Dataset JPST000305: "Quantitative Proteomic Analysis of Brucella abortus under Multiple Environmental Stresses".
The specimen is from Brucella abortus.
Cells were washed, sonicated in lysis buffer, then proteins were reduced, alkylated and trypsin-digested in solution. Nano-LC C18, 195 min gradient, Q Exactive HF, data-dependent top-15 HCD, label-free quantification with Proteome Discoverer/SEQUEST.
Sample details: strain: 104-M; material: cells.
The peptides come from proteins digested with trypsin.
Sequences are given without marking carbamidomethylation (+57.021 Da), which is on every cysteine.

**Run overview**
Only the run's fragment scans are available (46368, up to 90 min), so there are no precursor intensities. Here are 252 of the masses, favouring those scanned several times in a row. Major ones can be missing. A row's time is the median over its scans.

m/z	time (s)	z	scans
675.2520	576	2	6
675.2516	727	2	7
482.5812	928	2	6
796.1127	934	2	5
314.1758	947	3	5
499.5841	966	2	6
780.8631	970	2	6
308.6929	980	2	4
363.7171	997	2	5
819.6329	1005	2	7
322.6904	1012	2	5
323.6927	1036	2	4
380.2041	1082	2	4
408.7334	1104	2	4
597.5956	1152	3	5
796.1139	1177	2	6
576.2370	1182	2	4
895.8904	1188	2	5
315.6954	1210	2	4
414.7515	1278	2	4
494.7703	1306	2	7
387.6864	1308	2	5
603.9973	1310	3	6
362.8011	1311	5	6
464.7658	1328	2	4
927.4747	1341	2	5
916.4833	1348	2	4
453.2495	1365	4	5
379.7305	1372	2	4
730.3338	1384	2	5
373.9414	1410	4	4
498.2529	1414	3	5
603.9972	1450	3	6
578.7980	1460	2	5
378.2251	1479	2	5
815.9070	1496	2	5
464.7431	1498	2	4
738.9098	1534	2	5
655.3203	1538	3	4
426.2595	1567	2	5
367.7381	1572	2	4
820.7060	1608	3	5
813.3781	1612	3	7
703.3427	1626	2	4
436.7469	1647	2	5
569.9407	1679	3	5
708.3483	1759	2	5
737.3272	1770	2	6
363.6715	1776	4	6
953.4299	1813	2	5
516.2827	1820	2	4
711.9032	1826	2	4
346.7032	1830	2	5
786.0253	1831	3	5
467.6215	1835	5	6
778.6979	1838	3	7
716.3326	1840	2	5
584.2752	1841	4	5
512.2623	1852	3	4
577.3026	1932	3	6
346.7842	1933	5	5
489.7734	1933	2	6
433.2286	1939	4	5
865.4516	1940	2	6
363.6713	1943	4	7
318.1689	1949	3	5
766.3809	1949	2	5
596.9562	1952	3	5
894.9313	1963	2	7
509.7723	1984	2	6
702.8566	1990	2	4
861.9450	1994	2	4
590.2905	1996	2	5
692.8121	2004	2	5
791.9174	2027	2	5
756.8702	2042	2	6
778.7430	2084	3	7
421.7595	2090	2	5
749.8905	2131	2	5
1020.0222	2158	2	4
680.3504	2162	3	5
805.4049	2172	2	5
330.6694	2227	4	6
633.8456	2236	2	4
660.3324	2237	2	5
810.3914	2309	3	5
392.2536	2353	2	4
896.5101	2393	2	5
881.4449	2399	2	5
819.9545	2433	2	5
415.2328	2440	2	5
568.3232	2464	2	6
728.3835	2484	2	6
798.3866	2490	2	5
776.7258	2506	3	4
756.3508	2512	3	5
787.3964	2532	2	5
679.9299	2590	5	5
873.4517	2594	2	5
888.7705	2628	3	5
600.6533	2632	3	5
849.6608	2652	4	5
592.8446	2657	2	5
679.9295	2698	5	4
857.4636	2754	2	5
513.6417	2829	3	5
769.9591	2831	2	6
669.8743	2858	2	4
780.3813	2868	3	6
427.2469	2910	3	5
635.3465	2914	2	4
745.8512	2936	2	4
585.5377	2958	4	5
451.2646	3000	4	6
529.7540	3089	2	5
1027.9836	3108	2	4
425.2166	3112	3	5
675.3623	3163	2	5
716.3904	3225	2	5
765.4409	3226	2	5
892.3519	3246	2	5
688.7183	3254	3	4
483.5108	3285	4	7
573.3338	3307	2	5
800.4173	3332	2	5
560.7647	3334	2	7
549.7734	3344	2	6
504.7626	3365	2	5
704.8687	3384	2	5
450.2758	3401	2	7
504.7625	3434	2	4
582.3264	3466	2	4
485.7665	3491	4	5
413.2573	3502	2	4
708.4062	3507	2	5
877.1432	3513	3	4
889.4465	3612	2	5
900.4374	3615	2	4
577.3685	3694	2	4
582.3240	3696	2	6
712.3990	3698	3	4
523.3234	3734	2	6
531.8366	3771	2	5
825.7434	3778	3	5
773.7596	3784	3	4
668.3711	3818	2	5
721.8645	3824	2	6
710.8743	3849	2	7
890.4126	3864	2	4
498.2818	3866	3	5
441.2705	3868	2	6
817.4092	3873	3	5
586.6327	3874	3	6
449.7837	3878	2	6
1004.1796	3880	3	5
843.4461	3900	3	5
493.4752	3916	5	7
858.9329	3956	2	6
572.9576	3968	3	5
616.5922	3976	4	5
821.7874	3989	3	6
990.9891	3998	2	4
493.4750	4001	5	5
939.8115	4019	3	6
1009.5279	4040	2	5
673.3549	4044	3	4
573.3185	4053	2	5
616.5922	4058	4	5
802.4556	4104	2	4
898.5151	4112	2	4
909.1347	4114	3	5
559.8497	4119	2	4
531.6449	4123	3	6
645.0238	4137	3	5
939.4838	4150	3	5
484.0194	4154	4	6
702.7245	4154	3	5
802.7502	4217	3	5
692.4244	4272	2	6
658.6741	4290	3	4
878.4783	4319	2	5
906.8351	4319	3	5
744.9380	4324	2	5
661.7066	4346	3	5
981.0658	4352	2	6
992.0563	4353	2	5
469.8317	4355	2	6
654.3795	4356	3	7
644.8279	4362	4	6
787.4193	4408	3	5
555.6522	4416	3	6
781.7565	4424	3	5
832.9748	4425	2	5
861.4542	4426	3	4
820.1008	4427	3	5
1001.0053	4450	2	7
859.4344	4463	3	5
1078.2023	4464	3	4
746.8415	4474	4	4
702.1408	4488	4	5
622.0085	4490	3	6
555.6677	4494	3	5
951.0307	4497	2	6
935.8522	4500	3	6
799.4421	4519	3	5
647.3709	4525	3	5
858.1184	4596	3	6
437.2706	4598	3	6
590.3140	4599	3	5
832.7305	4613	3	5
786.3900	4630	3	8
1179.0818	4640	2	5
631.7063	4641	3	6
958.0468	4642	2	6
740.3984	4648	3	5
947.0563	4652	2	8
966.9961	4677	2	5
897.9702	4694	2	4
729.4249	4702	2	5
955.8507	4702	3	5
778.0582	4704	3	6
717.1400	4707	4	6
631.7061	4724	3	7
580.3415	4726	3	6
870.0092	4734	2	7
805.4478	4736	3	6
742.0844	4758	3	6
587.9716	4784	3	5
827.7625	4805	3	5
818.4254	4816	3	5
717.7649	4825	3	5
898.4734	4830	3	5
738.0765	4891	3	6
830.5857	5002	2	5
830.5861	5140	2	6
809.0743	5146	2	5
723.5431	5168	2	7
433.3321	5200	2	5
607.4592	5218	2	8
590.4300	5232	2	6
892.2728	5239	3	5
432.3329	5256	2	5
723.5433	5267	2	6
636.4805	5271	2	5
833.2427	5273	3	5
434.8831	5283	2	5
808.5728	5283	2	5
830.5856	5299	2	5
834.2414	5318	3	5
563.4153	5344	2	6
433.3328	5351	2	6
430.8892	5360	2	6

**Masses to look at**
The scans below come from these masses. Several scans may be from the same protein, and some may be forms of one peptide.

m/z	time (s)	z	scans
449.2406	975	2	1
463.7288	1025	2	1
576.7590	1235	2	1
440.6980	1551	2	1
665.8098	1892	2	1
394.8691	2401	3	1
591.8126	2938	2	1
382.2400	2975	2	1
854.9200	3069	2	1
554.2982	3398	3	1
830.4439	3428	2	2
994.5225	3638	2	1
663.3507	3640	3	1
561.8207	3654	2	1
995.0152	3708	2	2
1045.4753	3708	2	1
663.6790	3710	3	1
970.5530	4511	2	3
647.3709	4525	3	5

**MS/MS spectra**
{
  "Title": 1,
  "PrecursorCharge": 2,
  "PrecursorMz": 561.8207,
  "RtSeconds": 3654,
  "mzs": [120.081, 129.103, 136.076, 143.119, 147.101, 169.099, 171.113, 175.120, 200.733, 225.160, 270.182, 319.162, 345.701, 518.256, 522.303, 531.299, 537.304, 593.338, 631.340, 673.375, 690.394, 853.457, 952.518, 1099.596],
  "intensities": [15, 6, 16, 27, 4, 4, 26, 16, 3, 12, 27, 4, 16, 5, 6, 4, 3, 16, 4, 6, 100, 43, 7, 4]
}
Shortlist:
  GLVYPAFLSR | 99%
Protein: tRNA synthetase, class I (BruAb1_1635, Q57BM9)
Peaks accounted for: 120.081 Imm-F, 136.076 Imm-Y, 143.119 a(2), 169.099 internal-PA, 171.113 b(2), 175.120 y(1), 270.182 b(3), 345.701 y(6)^2, 522.303 y(4), 593.338 y(5), 673.375 y(6)-NH3, 690.394 y(6), 853.457 y(7), 952.518 y(8)

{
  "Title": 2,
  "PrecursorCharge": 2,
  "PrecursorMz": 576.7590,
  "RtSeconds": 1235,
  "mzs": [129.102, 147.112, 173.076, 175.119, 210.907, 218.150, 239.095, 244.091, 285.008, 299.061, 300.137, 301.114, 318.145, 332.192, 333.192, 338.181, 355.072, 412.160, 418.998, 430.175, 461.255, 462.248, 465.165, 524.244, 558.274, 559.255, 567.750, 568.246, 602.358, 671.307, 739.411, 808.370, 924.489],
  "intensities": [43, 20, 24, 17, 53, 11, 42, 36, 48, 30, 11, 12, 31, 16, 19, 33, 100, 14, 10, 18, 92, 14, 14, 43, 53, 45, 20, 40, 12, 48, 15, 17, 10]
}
Shortlist:
  QSEHFGEYR | 95%
Protein: tRNA synthetase, class I (BruAb1_1635, Q57BM9)
Peaks accounted for: 175.119 y(1), 338.181 y(2), 524.244 y(4), 567.750 precursor-H2O^2, 568.246 precursor-NH3^2, 671.307 y(5), 808.370 y(6)

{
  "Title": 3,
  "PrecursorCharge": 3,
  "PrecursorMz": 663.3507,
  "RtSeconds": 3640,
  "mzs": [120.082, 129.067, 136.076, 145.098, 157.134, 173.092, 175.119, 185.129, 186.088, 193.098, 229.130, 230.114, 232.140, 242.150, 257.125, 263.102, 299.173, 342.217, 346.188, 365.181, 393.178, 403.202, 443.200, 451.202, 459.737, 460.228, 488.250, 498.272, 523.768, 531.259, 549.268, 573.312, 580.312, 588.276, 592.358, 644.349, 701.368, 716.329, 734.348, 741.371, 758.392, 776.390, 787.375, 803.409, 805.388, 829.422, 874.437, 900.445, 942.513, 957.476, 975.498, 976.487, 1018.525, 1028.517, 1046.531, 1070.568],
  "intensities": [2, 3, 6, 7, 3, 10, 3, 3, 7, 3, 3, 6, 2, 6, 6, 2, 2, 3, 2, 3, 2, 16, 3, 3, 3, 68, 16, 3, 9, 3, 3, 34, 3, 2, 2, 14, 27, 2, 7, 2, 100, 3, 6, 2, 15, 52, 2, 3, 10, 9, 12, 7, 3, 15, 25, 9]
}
Shortlist:
  TAGYGVGGAALGALAGGAIGGNGR | 99%
Protein: Lipoprotein, hypothetical (BruAb1_1740, Q57BC6)
Peaks accounted for: 129.067 internal-AG, 136.076 Imm-Y, 145.098 a(2), 157.134 internal-AL-CO, 173.092 b(2), 175.119 y(1), 185.129 internal-AL, 186.088 internal-GGA, 230.114 b(3), 232.140 y(2), 242.150 internal-ALG, 257.125 internal-GGAA, 299.173 internal-LAGG, 346.188 y(3), 365.181 a(4), 393.178 b(4), 403.202 y(4), 443.200 y(5)-NH3, 460.228 y(5), 531.259 b(6)-H2O, 549.268 b(6), 573.312 y(6), 588.276 b(7)-H2O, 644.349 y(7), 701.368 y(8), 734.348 b(9), 741.371 y(9)-NH3, 758.392 y(9), 787.375 b(10)-H2O, 805.388 b(10), 829.422 y(10), 942.513 y(11), 957.476 b(12)-H2O, 975.498 b(12), 1028.517 b(13)-H2O, 1046.531 b(13), 1070.568 y(13)

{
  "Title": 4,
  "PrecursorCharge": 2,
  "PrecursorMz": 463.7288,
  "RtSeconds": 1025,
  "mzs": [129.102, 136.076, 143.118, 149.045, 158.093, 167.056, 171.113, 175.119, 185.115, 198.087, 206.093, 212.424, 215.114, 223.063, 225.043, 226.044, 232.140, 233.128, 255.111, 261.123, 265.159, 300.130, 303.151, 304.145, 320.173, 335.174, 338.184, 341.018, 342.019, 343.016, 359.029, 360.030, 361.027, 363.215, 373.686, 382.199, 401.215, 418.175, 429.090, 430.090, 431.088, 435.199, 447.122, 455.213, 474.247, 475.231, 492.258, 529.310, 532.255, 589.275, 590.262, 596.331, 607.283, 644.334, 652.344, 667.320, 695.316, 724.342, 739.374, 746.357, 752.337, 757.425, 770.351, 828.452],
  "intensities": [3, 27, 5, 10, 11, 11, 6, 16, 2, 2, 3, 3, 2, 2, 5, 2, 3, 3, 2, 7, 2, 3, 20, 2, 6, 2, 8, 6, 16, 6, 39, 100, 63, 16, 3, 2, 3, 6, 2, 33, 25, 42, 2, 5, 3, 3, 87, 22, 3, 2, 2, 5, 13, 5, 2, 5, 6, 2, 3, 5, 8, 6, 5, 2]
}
Shortlist:
  YRDPYGR | 99%
Protein: Lipoprotein, hypothetical (BruAb1_1740, Q57BC6)
Peaks accounted for: 136.076 Imm-Y, 158.093 y(1)-NH3, 175.119 y(1), 215.114 y(2)-NH3, 232.140 y(2), 304.145 y(5)^2, 320.173 b(2), 373.686 y(6)-NH3^2, 382.199 y(6)^2, 418.175 b(3)-NH3, 435.199 b(3), 455.213 precursor-NH3^2, 474.247 y(4)-H2O, 475.231 y(4)-NH3, 492.258 y(4), 532.255 b(4), 589.275 y(5)-H2O, 590.262 y(5)-NH3, 607.283 y(5), 667.320 a(5), 695.316 b(5), 724.342 a(6), 746.357 y(6)-NH3, 752.337 b(6)

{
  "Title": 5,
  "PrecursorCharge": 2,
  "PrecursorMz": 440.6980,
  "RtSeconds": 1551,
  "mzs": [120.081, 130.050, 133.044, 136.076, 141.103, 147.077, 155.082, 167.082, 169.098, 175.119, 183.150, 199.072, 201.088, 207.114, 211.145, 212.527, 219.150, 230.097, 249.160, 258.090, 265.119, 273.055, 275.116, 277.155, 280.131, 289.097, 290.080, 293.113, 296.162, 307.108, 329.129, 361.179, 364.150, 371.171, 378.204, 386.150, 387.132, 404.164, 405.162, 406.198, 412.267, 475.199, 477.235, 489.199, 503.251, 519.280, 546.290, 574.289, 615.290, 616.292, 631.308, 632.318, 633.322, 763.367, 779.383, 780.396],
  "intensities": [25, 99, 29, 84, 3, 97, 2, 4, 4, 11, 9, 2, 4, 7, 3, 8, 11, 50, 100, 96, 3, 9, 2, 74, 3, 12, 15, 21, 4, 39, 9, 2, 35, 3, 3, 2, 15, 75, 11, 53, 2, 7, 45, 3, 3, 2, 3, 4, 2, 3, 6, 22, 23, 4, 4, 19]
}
Shortlist:
  IYEAPCQ | 99%
Protein: Lipoprotein, hypothetical (BruAb1_1740, Q57BC6)
Peaks accounted for: 130.050 y(1)-NH3, 133.044 Imm-C(cam), 136.076 Imm-Y, 141.103 internal-AP-CO, 147.077 y(1), 169.098 internal-AP, 201.088 internal-EA, 230.097 internal-PC-CO, 249.160 a(2), 258.090 internal-PC, 265.119 internal-YE-CO, 277.155 b(2), 289.097 y(2)-H2O, 290.080 y(2)-NH3, 293.113 internal-YE, 307.108 y(2), 329.129 internal-APC, 364.150 internal-YEA, 378.204 a(3), 386.150 y(3)-H2O, 387.132 y(3)-NH3, 404.164 y(3), 406.198 b(3), 475.199 y(4), 477.235 b(4), 546.290 a(5), 574.289 b(5)

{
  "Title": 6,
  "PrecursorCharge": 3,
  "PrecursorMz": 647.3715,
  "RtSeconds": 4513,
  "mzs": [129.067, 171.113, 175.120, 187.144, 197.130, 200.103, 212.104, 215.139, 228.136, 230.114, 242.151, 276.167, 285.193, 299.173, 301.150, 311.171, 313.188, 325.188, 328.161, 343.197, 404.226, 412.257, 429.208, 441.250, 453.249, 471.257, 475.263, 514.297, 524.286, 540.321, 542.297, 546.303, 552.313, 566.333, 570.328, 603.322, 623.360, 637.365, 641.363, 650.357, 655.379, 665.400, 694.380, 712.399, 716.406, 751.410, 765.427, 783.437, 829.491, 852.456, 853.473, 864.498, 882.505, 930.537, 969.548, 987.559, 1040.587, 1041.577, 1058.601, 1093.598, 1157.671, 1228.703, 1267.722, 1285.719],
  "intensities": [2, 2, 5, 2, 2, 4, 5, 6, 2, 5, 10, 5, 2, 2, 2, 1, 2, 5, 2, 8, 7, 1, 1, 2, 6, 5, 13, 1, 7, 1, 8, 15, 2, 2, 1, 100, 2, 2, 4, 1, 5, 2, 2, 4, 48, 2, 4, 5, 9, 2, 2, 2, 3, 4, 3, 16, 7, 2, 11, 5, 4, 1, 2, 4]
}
Shortlist:
  GALTGAAIGAVAGTLLGAAQTR | 99%
Protein: Lipoprotein, hypothetical (BruAb1_1740, Q57BC6)
Peaks accounted for: 129.067 b(2), 171.113 internal-IG, 175.120 y(1), 187.144 internal-LT-CO, 197.130 internal-LT-H2O, 200.103 internal-AQ, 212.104 internal-QT-H2O, 215.139 internal-LT, 228.136 internal-GAV, 230.114 internal-QT, 242.151 b(3), 276.167 y(2), 299.173 internal-GAVA, 301.150 internal-AQT, 313.188 internal-GAAI, 325.188 b(4)-H2O, 328.161 internal-GAAQ, 343.197 b(4), 404.226 y(3), 453.249 b(6)-H2O, 471.257 b(6), 475.263 y(4), 514.297 a(7), 524.286 b(7)-H2O, 542.297 b(7), 546.303 y(5), 570.328 y(12)-H2O^2, 603.322 y(6), 637.365 b(8)-H2O, 641.363 precursor-H2O^3, 655.379 b(8), 712.399 b(9), 716.406 y(7), 765.427 b(10)-H2O, 783.437 b(10), 829.491 y(8), 864.498 b(11)-H2O, 882.505 b(11), 930.537 y(9), 969.548 y(10)-H2O, 987.559 y(10), 1040.587 y(11)-H2O, 1041.577 y(11)-NH3, 1058.601 y(11), 1093.598 b(14)-H2O, 1157.671 y(12), 1228.703 y(13), 1267.722 y(14)-H2O, 1285.719 y(14)

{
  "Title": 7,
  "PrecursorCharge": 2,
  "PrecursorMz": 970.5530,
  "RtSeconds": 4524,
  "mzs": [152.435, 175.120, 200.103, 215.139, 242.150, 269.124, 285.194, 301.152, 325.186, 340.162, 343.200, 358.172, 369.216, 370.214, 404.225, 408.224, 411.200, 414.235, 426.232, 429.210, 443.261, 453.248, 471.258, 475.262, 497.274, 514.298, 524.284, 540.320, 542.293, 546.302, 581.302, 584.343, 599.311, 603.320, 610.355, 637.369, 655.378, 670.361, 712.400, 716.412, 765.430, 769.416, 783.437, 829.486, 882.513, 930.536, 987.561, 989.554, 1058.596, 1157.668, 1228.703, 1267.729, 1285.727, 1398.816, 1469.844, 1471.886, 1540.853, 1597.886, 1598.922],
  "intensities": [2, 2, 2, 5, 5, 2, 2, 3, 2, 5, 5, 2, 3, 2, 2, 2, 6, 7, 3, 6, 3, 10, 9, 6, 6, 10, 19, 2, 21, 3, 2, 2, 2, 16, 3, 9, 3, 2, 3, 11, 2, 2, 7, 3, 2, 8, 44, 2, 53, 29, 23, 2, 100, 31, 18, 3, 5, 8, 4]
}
The same neutral mass as scan 6, in a different charge state and at about the same time. The peaks in common include that scan's y(7), y(8), y(9), y(10), y(11), y(12), y(13) and y(14).
Shortlist:
  GALTGAAIGAVAGTLLGAAQTR | 99%
Protein: Lipoprotein, hypothetical (BruAb1_1740, Q57BC6)
Peaks accounted for: 175.120 y(1), 200.103 internal-AQ, 215.139 internal-LT, 242.150 b(3), 301.152 internal-AQT, 325.186 b(4)-H2O, 343.200 b(4), 404.225 y(3), 443.261 a(6), 453.248 b(6)-H2O, 471.258 b(6), 475.262 y(4), 514.298 a(7), 524.284 b(7)-H2O, 542.293 b(7), 546.302 y(5), 603.320 y(6), 637.369 b(8)-H2O, 655.378 b(8), 712.400 b(9), 716.412 y(7), 765.430 b(10)-H2O, 783.437 b(10), 829.486 y(8), 882.513 b(11), 930.536 y(9), 987.561 y(10), 1058.596 y(11), 1157.668 y(12), 1228.703 y(13), 1267.729 y(14)-H2O, 1285.727 y(14), 1398.816 y(15), 1469.844 y(16), 1597.886 y(18)

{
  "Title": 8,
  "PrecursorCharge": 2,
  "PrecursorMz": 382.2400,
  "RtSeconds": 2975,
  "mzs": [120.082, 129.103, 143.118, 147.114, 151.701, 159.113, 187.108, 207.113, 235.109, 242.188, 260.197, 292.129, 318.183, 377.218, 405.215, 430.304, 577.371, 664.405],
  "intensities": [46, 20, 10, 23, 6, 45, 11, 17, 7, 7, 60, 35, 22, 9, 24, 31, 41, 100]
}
Shortlist:
  VSFGILK | 99%
Protein: Carbon monoxide dehydrogenase (BruAb1_0310, Q57F74)
Peaks accounted for: 120.082 Imm-F, 129.103 y(1)-H2O, 147.114 y(1), 159.113 a(2), 187.108 b(2), 207.113 internal-SF-CO, 235.109 internal-SF, 242.188 y(2)-H2O, 260.197 y(2), 292.129 internal-SFG, 318.183 internal-FGI, 405.215 internal-SFGI, 430.304 y(4), 577.371 y(5), 664.405 y(6)

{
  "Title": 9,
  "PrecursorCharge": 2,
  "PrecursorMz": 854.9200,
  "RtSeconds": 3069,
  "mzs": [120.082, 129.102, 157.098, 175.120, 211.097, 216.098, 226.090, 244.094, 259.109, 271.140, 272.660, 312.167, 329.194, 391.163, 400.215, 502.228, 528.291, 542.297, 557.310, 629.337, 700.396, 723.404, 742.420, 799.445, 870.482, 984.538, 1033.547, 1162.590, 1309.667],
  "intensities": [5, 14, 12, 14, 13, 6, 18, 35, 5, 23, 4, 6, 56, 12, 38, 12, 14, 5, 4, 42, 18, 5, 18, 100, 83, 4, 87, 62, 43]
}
Shortlist:
  GVNEFEYAGLTQAPGR | 99%
Protein: Flavin reductase like domain-containing protein (BruAb1_1073, Q57D68)
Peaks accounted for: 120.082 Imm-F, 129.102 a(2), 157.098 b(2), 175.120 y(1), 216.098 internal-NE-CO, 244.094 internal-NE, 271.140 b(3), 312.167 y(3)-NH3, 329.194 y(3), 391.163 internal-NEF, 528.291 y(5), 629.337 y(6), 742.420 y(7), 799.445 y(8), 870.482 y(9), 1033.547 y(10), 1162.590 y(11), 1309.667 y(12)

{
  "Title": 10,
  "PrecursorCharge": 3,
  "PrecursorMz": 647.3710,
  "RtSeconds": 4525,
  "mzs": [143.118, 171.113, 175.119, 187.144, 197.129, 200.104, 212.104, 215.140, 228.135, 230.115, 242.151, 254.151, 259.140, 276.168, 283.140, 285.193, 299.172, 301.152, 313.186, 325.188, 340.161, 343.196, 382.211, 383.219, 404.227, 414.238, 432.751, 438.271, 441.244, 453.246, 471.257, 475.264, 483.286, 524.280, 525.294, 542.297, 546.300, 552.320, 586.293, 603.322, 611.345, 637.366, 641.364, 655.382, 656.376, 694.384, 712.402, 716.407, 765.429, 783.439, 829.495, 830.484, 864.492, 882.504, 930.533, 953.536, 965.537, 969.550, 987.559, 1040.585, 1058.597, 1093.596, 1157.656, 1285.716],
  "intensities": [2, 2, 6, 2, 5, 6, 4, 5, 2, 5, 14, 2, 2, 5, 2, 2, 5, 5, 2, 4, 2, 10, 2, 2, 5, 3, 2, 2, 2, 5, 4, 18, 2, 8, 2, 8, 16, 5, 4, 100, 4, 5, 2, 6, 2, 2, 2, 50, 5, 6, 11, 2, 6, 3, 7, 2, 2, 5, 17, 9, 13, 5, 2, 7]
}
The same neutral mass as scan 7, at another charge and at about the same time. Recurring here: that scan's y(6), y(7), y(8), y(9), y(10), y(11), y(12) and y(14).
Shortlist:
  GALTGAAIGAVAGTLLGAAQTR | 99%
Protein: Lipoprotein, hypothetical (BruAb1_1740, Q57BC6)
Peaks accounted for: 143.118 internal-IG-CO, 171.113 internal-IG, 175.119 y(1), 187.144 internal-LT-CO, 197.129 internal-LT-H2O, 200.104 internal-AQ, 212.104 internal-QT-H2O, 215.140 internal-LT, 228.135 internal-GAV, 230.115 internal-QT, 242.151 b(3), 259.140 y(2)-NH3, 276.168 y(2), 283.140 internal-AQT-H2O, 299.172 internal-GAVA, 301.152 internal-AQT, 313.186 internal-GAAI, 325.188 b(4)-H2O, 343.196 b(4), 382.211 b(5)-H2O, 404.227 y(3), 453.246 b(6)-H2O, 471.257 b(6), 475.264 y(4), 524.280 b(7)-H2O, 542.297 b(7), 546.300 y(5), 586.293 y(6)-NH3, 603.322 y(6), 637.366 b(8)-H2O, 641.364 precursor-H2O^3, 655.382 b(8), 694.384 b(9)-H2O, 712.402 b(9), 716.407 y(7), 765.429 b(10)-H2O, 783.439 b(10), 829.495 y(8), 864.492 b(11)-H2O, 882.504 b(11), 930.533 y(9), 953.536 b(12), 969.550 y(10)-H2O, 987.559 y(10), 1040.585 y(11)-H2O, 1058.597 y(11), 1093.596 b(14)-H2O, 1157.656 y(12), 1285.716 y(14)

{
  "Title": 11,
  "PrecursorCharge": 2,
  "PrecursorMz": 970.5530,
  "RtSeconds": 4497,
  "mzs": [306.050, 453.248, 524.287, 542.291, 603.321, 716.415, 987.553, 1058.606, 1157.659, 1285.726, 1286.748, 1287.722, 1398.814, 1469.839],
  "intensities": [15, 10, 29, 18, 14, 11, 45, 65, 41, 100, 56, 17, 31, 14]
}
Same precursor as scan 7 and at about the same time. Recurring here: that scan's y(6), y(7), y(10), y(11), y(12), y(14), y(15) and y(16).
Shortlist:
  GALTGAAIGAVAGTLLGAAQTR | 90%
Protein: Lipoprotein, hypothetical (BruAb1_1740, Q57BC6)
Peaks accounted for: 453.248 b(6)-H2O, 524.287 b(7)-H2O, 542.291 b(7), 603.321 y(6), 716.415 y(7), 987.553 y(10), 1058.606 y(11), 1157.659 y(12), 1285.726 y(14), 1398.814 y(15), 1469.839 y(16)

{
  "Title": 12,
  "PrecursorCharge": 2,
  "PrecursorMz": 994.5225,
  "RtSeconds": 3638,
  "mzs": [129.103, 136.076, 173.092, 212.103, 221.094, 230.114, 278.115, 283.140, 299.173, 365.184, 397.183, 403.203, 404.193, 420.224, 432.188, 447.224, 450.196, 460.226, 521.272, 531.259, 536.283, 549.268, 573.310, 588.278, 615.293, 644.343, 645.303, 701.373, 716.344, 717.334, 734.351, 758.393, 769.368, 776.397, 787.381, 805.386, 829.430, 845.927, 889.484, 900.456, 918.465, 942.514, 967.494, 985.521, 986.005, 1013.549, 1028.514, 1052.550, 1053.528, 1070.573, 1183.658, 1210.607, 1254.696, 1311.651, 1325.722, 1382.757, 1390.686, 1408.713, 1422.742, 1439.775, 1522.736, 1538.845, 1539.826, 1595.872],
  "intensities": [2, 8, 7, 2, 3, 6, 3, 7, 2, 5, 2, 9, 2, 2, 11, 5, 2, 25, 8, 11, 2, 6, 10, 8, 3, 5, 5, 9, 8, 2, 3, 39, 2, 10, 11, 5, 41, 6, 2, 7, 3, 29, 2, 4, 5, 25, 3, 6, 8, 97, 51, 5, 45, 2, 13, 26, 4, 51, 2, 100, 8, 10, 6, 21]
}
Same neutral mass as scan 3, in a different charge state and at about the same time. Shared peaks include scan 3's y(5), y(6), y(7), y(8), y(9), y(10), y(11) and y(13).
Shortlist:
  TAGYGVGGAALGALAGGAIGGNGR | 99%
Protein: Lipoprotein, hypothetical (BruAb1_1740, Q57BC6)
Peaks accounted for: 136.076 Imm-Y, 173.092 b(2), 212.103 b(3)-H2O, 221.094 internal-GY, 230.114 b(3), 278.115 internal-GYG, 299.173 internal-LAGG, 403.203 y(4), 432.188 b(5)-H2O, 450.196 b(5), 460.226 y(5), 521.272 a(6), 531.259 b(6)-H2O, 549.268 b(6), 573.310 y(6), 588.278 b(7)-H2O, 644.343 y(7), 645.303 b(8)-H2O, 701.373 y(8), 716.344 b(9)-H2O, 734.351 b(9), 758.393 y(9), 787.381 b(10)-H2O, 805.386 b(10), 829.430 y(10), 900.456 b(11)-H2O, 918.465 b(11), 942.514 y(11), 985.521 precursor-H2O^2, 986.005 precursor-NH3^2, 1013.549 y(12), 1028.514 b(13)-H2O, 1070.573 y(13), 1183.658 y(14), 1254.696 y(15), 1325.722 y(16), 1382.757 y(17), 1422.742 y(18)-NH3, 1439.775 y(18), 1538.845 y(19), 1595.872 y(20)

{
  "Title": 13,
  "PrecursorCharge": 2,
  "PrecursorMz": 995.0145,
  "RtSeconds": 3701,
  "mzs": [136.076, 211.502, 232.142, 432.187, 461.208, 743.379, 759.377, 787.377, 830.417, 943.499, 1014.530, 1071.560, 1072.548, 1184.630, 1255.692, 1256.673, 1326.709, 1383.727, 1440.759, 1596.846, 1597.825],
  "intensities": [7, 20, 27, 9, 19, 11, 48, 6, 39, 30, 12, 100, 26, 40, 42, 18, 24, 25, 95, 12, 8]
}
Against scan 12, the neutral mass is about 0.98 Da heavier. Shifted by that mass: that scan's y(5) to 461.208, y(9) to 759.377, y(10) to 830.417, y(11) to 943.499, y(12) to 1014.530.
Shortlist:
  TAGYGVGGAALGALAGGAIGGN[+0.9840]GR | 98%
Protein: Lipoprotein, hypothetical (BruAb1_1740, Q57BC6)
Peaks accounted for: 136.076 Imm-Y, 232.142 y(2), 432.187 b(5)-H2O, 461.208 y(5), 759.377 y(9), 787.377 b(10)-H2O, 830.417 y(10), 943.499 y(11), 1014.530 y(12), 1071.560 y(13), 1184.630 y(14), 1255.692 y(15), 1326.709 y(16), 1383.727 y(17), 1440.759 y(18), 1596.846 y(20)

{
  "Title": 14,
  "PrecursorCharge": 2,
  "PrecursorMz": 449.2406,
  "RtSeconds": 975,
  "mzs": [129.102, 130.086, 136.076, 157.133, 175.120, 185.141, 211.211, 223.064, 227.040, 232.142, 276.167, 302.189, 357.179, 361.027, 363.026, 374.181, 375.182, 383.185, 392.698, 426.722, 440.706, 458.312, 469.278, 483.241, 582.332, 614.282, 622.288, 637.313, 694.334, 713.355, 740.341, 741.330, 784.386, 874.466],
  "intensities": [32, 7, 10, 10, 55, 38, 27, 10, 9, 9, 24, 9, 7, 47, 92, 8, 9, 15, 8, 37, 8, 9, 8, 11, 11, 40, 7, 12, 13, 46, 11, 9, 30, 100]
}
Shortlist:
  IAVMNHGR | 99%
Protein: ABC transporter, ATP-binding protein (BruAb2_0654, Q577X0)
Peaks accounted for: 157.133 a(2), 175.120 y(1), 232.142 y(2), 357.179 y(6)^2, 392.698 y(7)^2, 483.241 y(4), 614.282 y(5), 713.355 y(6), 784.386 y(7)

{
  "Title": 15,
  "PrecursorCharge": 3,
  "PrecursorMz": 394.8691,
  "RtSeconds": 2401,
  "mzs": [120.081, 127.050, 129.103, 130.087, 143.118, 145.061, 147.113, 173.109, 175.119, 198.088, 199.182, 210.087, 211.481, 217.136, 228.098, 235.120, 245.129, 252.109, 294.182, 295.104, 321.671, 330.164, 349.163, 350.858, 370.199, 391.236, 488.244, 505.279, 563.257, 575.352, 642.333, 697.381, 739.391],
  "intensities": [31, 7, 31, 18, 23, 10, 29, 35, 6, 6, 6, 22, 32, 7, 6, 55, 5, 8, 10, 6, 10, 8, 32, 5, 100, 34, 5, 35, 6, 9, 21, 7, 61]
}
Shortlist:
  DGTGLPHNPFK | 99%
Protein: Flavin reductase like domain-containing protein (BruAb1_1073, Q57D68)
Peaks accounted for: 120.081 Imm-F, 129.103 y(1)-H2O, 130.087 y(1)-NH3, 145.061 a(2), 147.113 y(1), 217.136 internal-PF-CO, 235.120 internal-PH, 245.129 internal-PF, 252.109 internal-HN, 294.182 y(2), 321.671 y(5)^2, 349.163 internal-PHN, 370.199 y(6)^2, 391.236 y(3), 505.279 y(4), 642.333 y(5), 739.391 y(6)

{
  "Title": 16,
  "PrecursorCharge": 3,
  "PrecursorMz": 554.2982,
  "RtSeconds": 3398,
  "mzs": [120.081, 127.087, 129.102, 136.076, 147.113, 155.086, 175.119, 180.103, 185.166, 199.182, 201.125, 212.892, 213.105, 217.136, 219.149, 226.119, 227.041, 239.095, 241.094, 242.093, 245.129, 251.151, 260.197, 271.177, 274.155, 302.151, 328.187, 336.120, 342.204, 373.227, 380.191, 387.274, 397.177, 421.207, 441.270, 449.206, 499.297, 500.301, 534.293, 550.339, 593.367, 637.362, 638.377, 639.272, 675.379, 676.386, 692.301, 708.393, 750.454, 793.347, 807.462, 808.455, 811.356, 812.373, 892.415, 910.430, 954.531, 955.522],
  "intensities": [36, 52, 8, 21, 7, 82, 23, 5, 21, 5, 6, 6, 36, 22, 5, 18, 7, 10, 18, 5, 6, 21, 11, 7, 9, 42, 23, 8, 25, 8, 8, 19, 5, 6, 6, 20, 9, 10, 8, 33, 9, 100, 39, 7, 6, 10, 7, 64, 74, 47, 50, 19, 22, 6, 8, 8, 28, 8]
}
Shortlist:
  LHEDGSATVLSYVIR isolated at M+1 | 99%
Protein: Carbon monoxide dehydrogenase (BruAb1_0310, Q57F74)
Peaks accounted for: 136.076 Imm-Y, 175.119 y(1), 251.151 b(2), 271.177 y(2)-NH3, 380.191 b(3), 387.274 y(3), 397.177 b(8)-H2O^2, 550.339 y(4), 637.362 y(5), 639.272 b(6), 692.301 b(7)-H2O, 750.454 y(6), 793.347 b(8)-H2O, 811.356 b(8), 892.415 b(9)-H2O, 910.430 b(9)

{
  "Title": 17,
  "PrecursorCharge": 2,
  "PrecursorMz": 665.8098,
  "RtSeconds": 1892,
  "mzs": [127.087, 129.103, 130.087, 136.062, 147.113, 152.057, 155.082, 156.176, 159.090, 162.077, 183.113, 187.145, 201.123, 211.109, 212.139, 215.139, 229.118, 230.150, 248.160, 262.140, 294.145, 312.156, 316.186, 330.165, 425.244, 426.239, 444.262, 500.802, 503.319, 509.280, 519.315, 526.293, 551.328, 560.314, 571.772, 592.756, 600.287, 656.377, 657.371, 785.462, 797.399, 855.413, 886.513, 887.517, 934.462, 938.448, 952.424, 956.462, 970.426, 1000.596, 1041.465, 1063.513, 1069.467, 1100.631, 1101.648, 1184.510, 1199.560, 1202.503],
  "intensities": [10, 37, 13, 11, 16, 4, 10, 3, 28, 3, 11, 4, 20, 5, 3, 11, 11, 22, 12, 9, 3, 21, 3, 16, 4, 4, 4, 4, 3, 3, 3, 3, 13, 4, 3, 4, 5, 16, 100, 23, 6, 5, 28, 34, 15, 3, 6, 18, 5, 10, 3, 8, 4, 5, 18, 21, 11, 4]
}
Shortlist: unidentified
Part of the spectrum fits: EVTLTKPAGSLGR, 2+, precursor 664.88. Ions: 229.118 b(2), 330.165 b(3), 560.314 y(6), 657.371 y(7), 785.462 y(8), 886.513 y(9)

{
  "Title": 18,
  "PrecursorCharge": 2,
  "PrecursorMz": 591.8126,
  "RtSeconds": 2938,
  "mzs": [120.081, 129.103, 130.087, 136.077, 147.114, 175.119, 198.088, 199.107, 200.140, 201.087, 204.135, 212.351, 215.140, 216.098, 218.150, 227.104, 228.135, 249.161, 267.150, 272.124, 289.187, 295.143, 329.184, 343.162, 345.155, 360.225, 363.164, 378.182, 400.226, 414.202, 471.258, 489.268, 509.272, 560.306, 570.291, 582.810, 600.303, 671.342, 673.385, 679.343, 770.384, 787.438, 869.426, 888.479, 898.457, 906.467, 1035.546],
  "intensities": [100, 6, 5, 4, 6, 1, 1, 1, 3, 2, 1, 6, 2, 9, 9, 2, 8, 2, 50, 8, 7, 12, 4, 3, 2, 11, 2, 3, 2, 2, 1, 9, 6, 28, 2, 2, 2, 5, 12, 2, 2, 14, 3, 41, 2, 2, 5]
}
Shortlist:
  FFTNIAEAAAK | 99%
Protein: Carbon monoxide dehydrogenase (BruAb1_0310, Q57F74)
Peaks accounted for: 120.081 Imm-F, 129.103 y(1)-H2O, 130.087 y(1)-NH3, 147.114 y(1), 198.088 internal-TN-H2O, 200.140 y(2)-H2O, 201.087 internal-AE, 216.098 internal-TN, 218.150 y(2), 228.135 internal-NI, 267.150 a(2), 272.124 internal-AEA, 289.187 y(3), 295.143 b(2), 329.184 internal-TNI, 343.162 internal-AEAA, 345.155 internal-FTN-H2O, 360.225 y(4), 363.164 internal-FTN, 378.182 b(3)-H2O, 471.258 y(5)-H2O, 489.268 y(5), 509.272 y(10)-H2O^2, 560.306 y(6), 582.810 precursor-H2O^2, 673.385 y(7), 787.438 y(8), 888.479 y(9), 1035.546 y(10)

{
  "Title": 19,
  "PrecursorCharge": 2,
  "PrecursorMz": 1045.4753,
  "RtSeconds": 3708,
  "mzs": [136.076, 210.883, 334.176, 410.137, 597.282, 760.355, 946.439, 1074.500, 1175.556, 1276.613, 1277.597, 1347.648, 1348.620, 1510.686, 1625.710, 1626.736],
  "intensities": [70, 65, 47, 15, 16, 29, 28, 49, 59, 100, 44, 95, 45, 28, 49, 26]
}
Shortlist:
  LGYMDYATTQSVYQMYR | 99%
Protein: Flavin reductase like domain-containing protein (BruAb1_1073, Q57D68)
Peaks accounted for: 136.076 Imm-Y, 334.176 b(3), 410.137 internal-YMD, 597.282 y(4), 760.355 y(5), 946.439 y(7), 1074.500 y(8), 1175.556 y(9), 1276.613 y(10), 1347.648 y(11), 1510.686 y(12), 1625.710 y(13)

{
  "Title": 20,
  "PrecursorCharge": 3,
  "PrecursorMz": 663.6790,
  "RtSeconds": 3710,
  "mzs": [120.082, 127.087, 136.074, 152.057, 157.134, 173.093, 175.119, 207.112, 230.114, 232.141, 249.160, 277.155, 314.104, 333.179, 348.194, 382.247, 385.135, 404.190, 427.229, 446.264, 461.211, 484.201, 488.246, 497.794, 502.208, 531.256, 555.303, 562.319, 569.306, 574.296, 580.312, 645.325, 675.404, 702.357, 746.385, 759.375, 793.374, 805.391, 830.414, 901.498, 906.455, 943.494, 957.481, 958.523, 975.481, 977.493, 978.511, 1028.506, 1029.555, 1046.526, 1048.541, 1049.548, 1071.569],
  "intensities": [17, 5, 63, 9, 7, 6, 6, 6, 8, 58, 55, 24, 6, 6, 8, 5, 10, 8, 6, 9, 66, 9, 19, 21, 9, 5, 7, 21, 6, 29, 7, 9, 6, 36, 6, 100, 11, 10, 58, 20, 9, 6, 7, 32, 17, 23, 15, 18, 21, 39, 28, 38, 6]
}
The same neutral mass as scan 13, in a different charge state and at about the same time. Shared peaks include scan 13's y(2), y(5), y(9), y(10), y(11) and y(13).
Shortlist:
  TAGYGVGGAALGALAGGAIGGN[+0.9840]GR | 98%
Protein: Lipoprotein, hypothetical (BruAb1_1740, Q57BC6)
Peaks accounted for: 136.074 Imm-Y, 173.093 b(2), 175.119 y(1), 230.114 b(3), 232.141 y(2), 404.190 y(4), 461.211 y(5), 531.256 b(6)-H2O, 574.296 y(6), 645.325 y(7), 702.357 y(8), 759.375 y(9), 805.391 b(10), 830.414 y(10), 943.494 y(11), 957.481 b(12)-H2O, 975.481 b(12), 1046.526 b(13), 1071.569 y(13)

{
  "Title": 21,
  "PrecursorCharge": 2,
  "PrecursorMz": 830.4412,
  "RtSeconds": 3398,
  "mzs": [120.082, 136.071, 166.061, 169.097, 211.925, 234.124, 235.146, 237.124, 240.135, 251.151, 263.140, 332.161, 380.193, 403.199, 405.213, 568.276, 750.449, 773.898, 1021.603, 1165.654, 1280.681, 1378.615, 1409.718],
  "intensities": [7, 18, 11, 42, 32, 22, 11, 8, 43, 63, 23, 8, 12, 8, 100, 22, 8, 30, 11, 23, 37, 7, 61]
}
Shortlist:
  LHEDGSATVLSYVIR | 90%
Protein: Carbon monoxide dehydrogenase (BruAb1_0310, Q57F74)
Peaks accounted for: 235.146 internal-YV-CO, 251.151 b(2), 263.140 internal-YV, 380.193 b(3), 750.449 y(6), 773.898 y(14)^2, 1021.603 y(9), 1165.654 y(11), 1280.681 y(12), 1409.718 y(13)

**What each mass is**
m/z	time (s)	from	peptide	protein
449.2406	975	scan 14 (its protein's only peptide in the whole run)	IAVMNHGR	ABC transporter, ATP-binding protein (Q577X0) (rests on one peptide)
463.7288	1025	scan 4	YRDPYGR	Lipoprotein, hypothetical (Q57BC6)
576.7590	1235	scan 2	QSEHFGEYR	tRNA synthetase, class I (Q57BM9)
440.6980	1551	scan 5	IYEAPCQ	Lipoprotein, hypothetical (Q57BC6)
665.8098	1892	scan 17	unknown	-
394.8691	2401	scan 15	DGTGLPHNPFK	Flavin reductase like domain-containing protein (Q57D68)
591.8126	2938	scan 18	FFTNIAEAAAK	Carbon monoxide dehydrogenase (Q57F74)
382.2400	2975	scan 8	VSFGILK	Carbon monoxide dehydrogenase (Q57F74)
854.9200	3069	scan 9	GVNEFEYAGLTQAPGR	Flavin reductase like domain-containing protein (Q57D68)
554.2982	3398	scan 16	LHEDGSATVLSYVIR isolated at M+1	Carbon monoxide dehydrogenase (Q57F74)
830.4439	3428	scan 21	LHEDGSATVLSYVIR	Carbon monoxide dehydrogenase (Q57F74)
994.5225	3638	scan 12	TAGYGVGGAALGALAGGAIGGNGR	Lipoprotein, hypothetical (Q57BC6)
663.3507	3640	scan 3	TAGYGVGGAALGALAGGAIGGNGR	Lipoprotein, hypothetical (Q57BC6)
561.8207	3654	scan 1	GLVYPAFLSR	tRNA synthetase, class I (Q57BM9)
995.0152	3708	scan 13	TAGYGVGGAALGALAGGAIGGN[+0.9840]GR	Lipoprotein, hypothetical (Q57BC6)
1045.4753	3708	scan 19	LGYMDYATTQSVYQMYR	Flavin reductase like domain-containing protein (Q57D68)
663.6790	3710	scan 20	TAGYGVGGAALGALAGGAIGGN[+0.9840]GR	Lipoprotein, hypothetical (Q57BC6)
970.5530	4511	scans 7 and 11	GALTGAAIGAVAGTLLGAAQTR	Lipoprotein, hypothetical (Q57BC6)
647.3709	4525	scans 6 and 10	GALTGAAIGAVAGTLLGAAQTR	Lipoprotein, hypothetical (Q57BC6)

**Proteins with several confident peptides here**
- Scans 1 and 2: 2 peptides of tRNA synthetase, class I (BruAb1_1635, Q57BM9). These scans cover residues 76-84 and 94-103 of its 291 residues.
- Scans 3, 4, 5, 6, 7, 10, 11, 12, 13 and 20: 4 peptides of Lipoprotein, hypothetical (BruAb1_1740, Q57BC6). These scans cover residues 28-73 and 81-94 of its 94 residues.
- Scans 8, 16, 18 and 21: 3 peptides of Carbon monoxide dehydrogenase (BruAb1_0310, Q57F74). These scans cover residues 50-56, 96-110 and 136-146 of its 150 residues.
- Scans 9, 15 and 19: 3 peptides of Flavin reductase like domain-containing protein (BruAb1_1073, Q57D68). These scans cover residues 7-17, 98-113 and 180-196 of its 203 residues.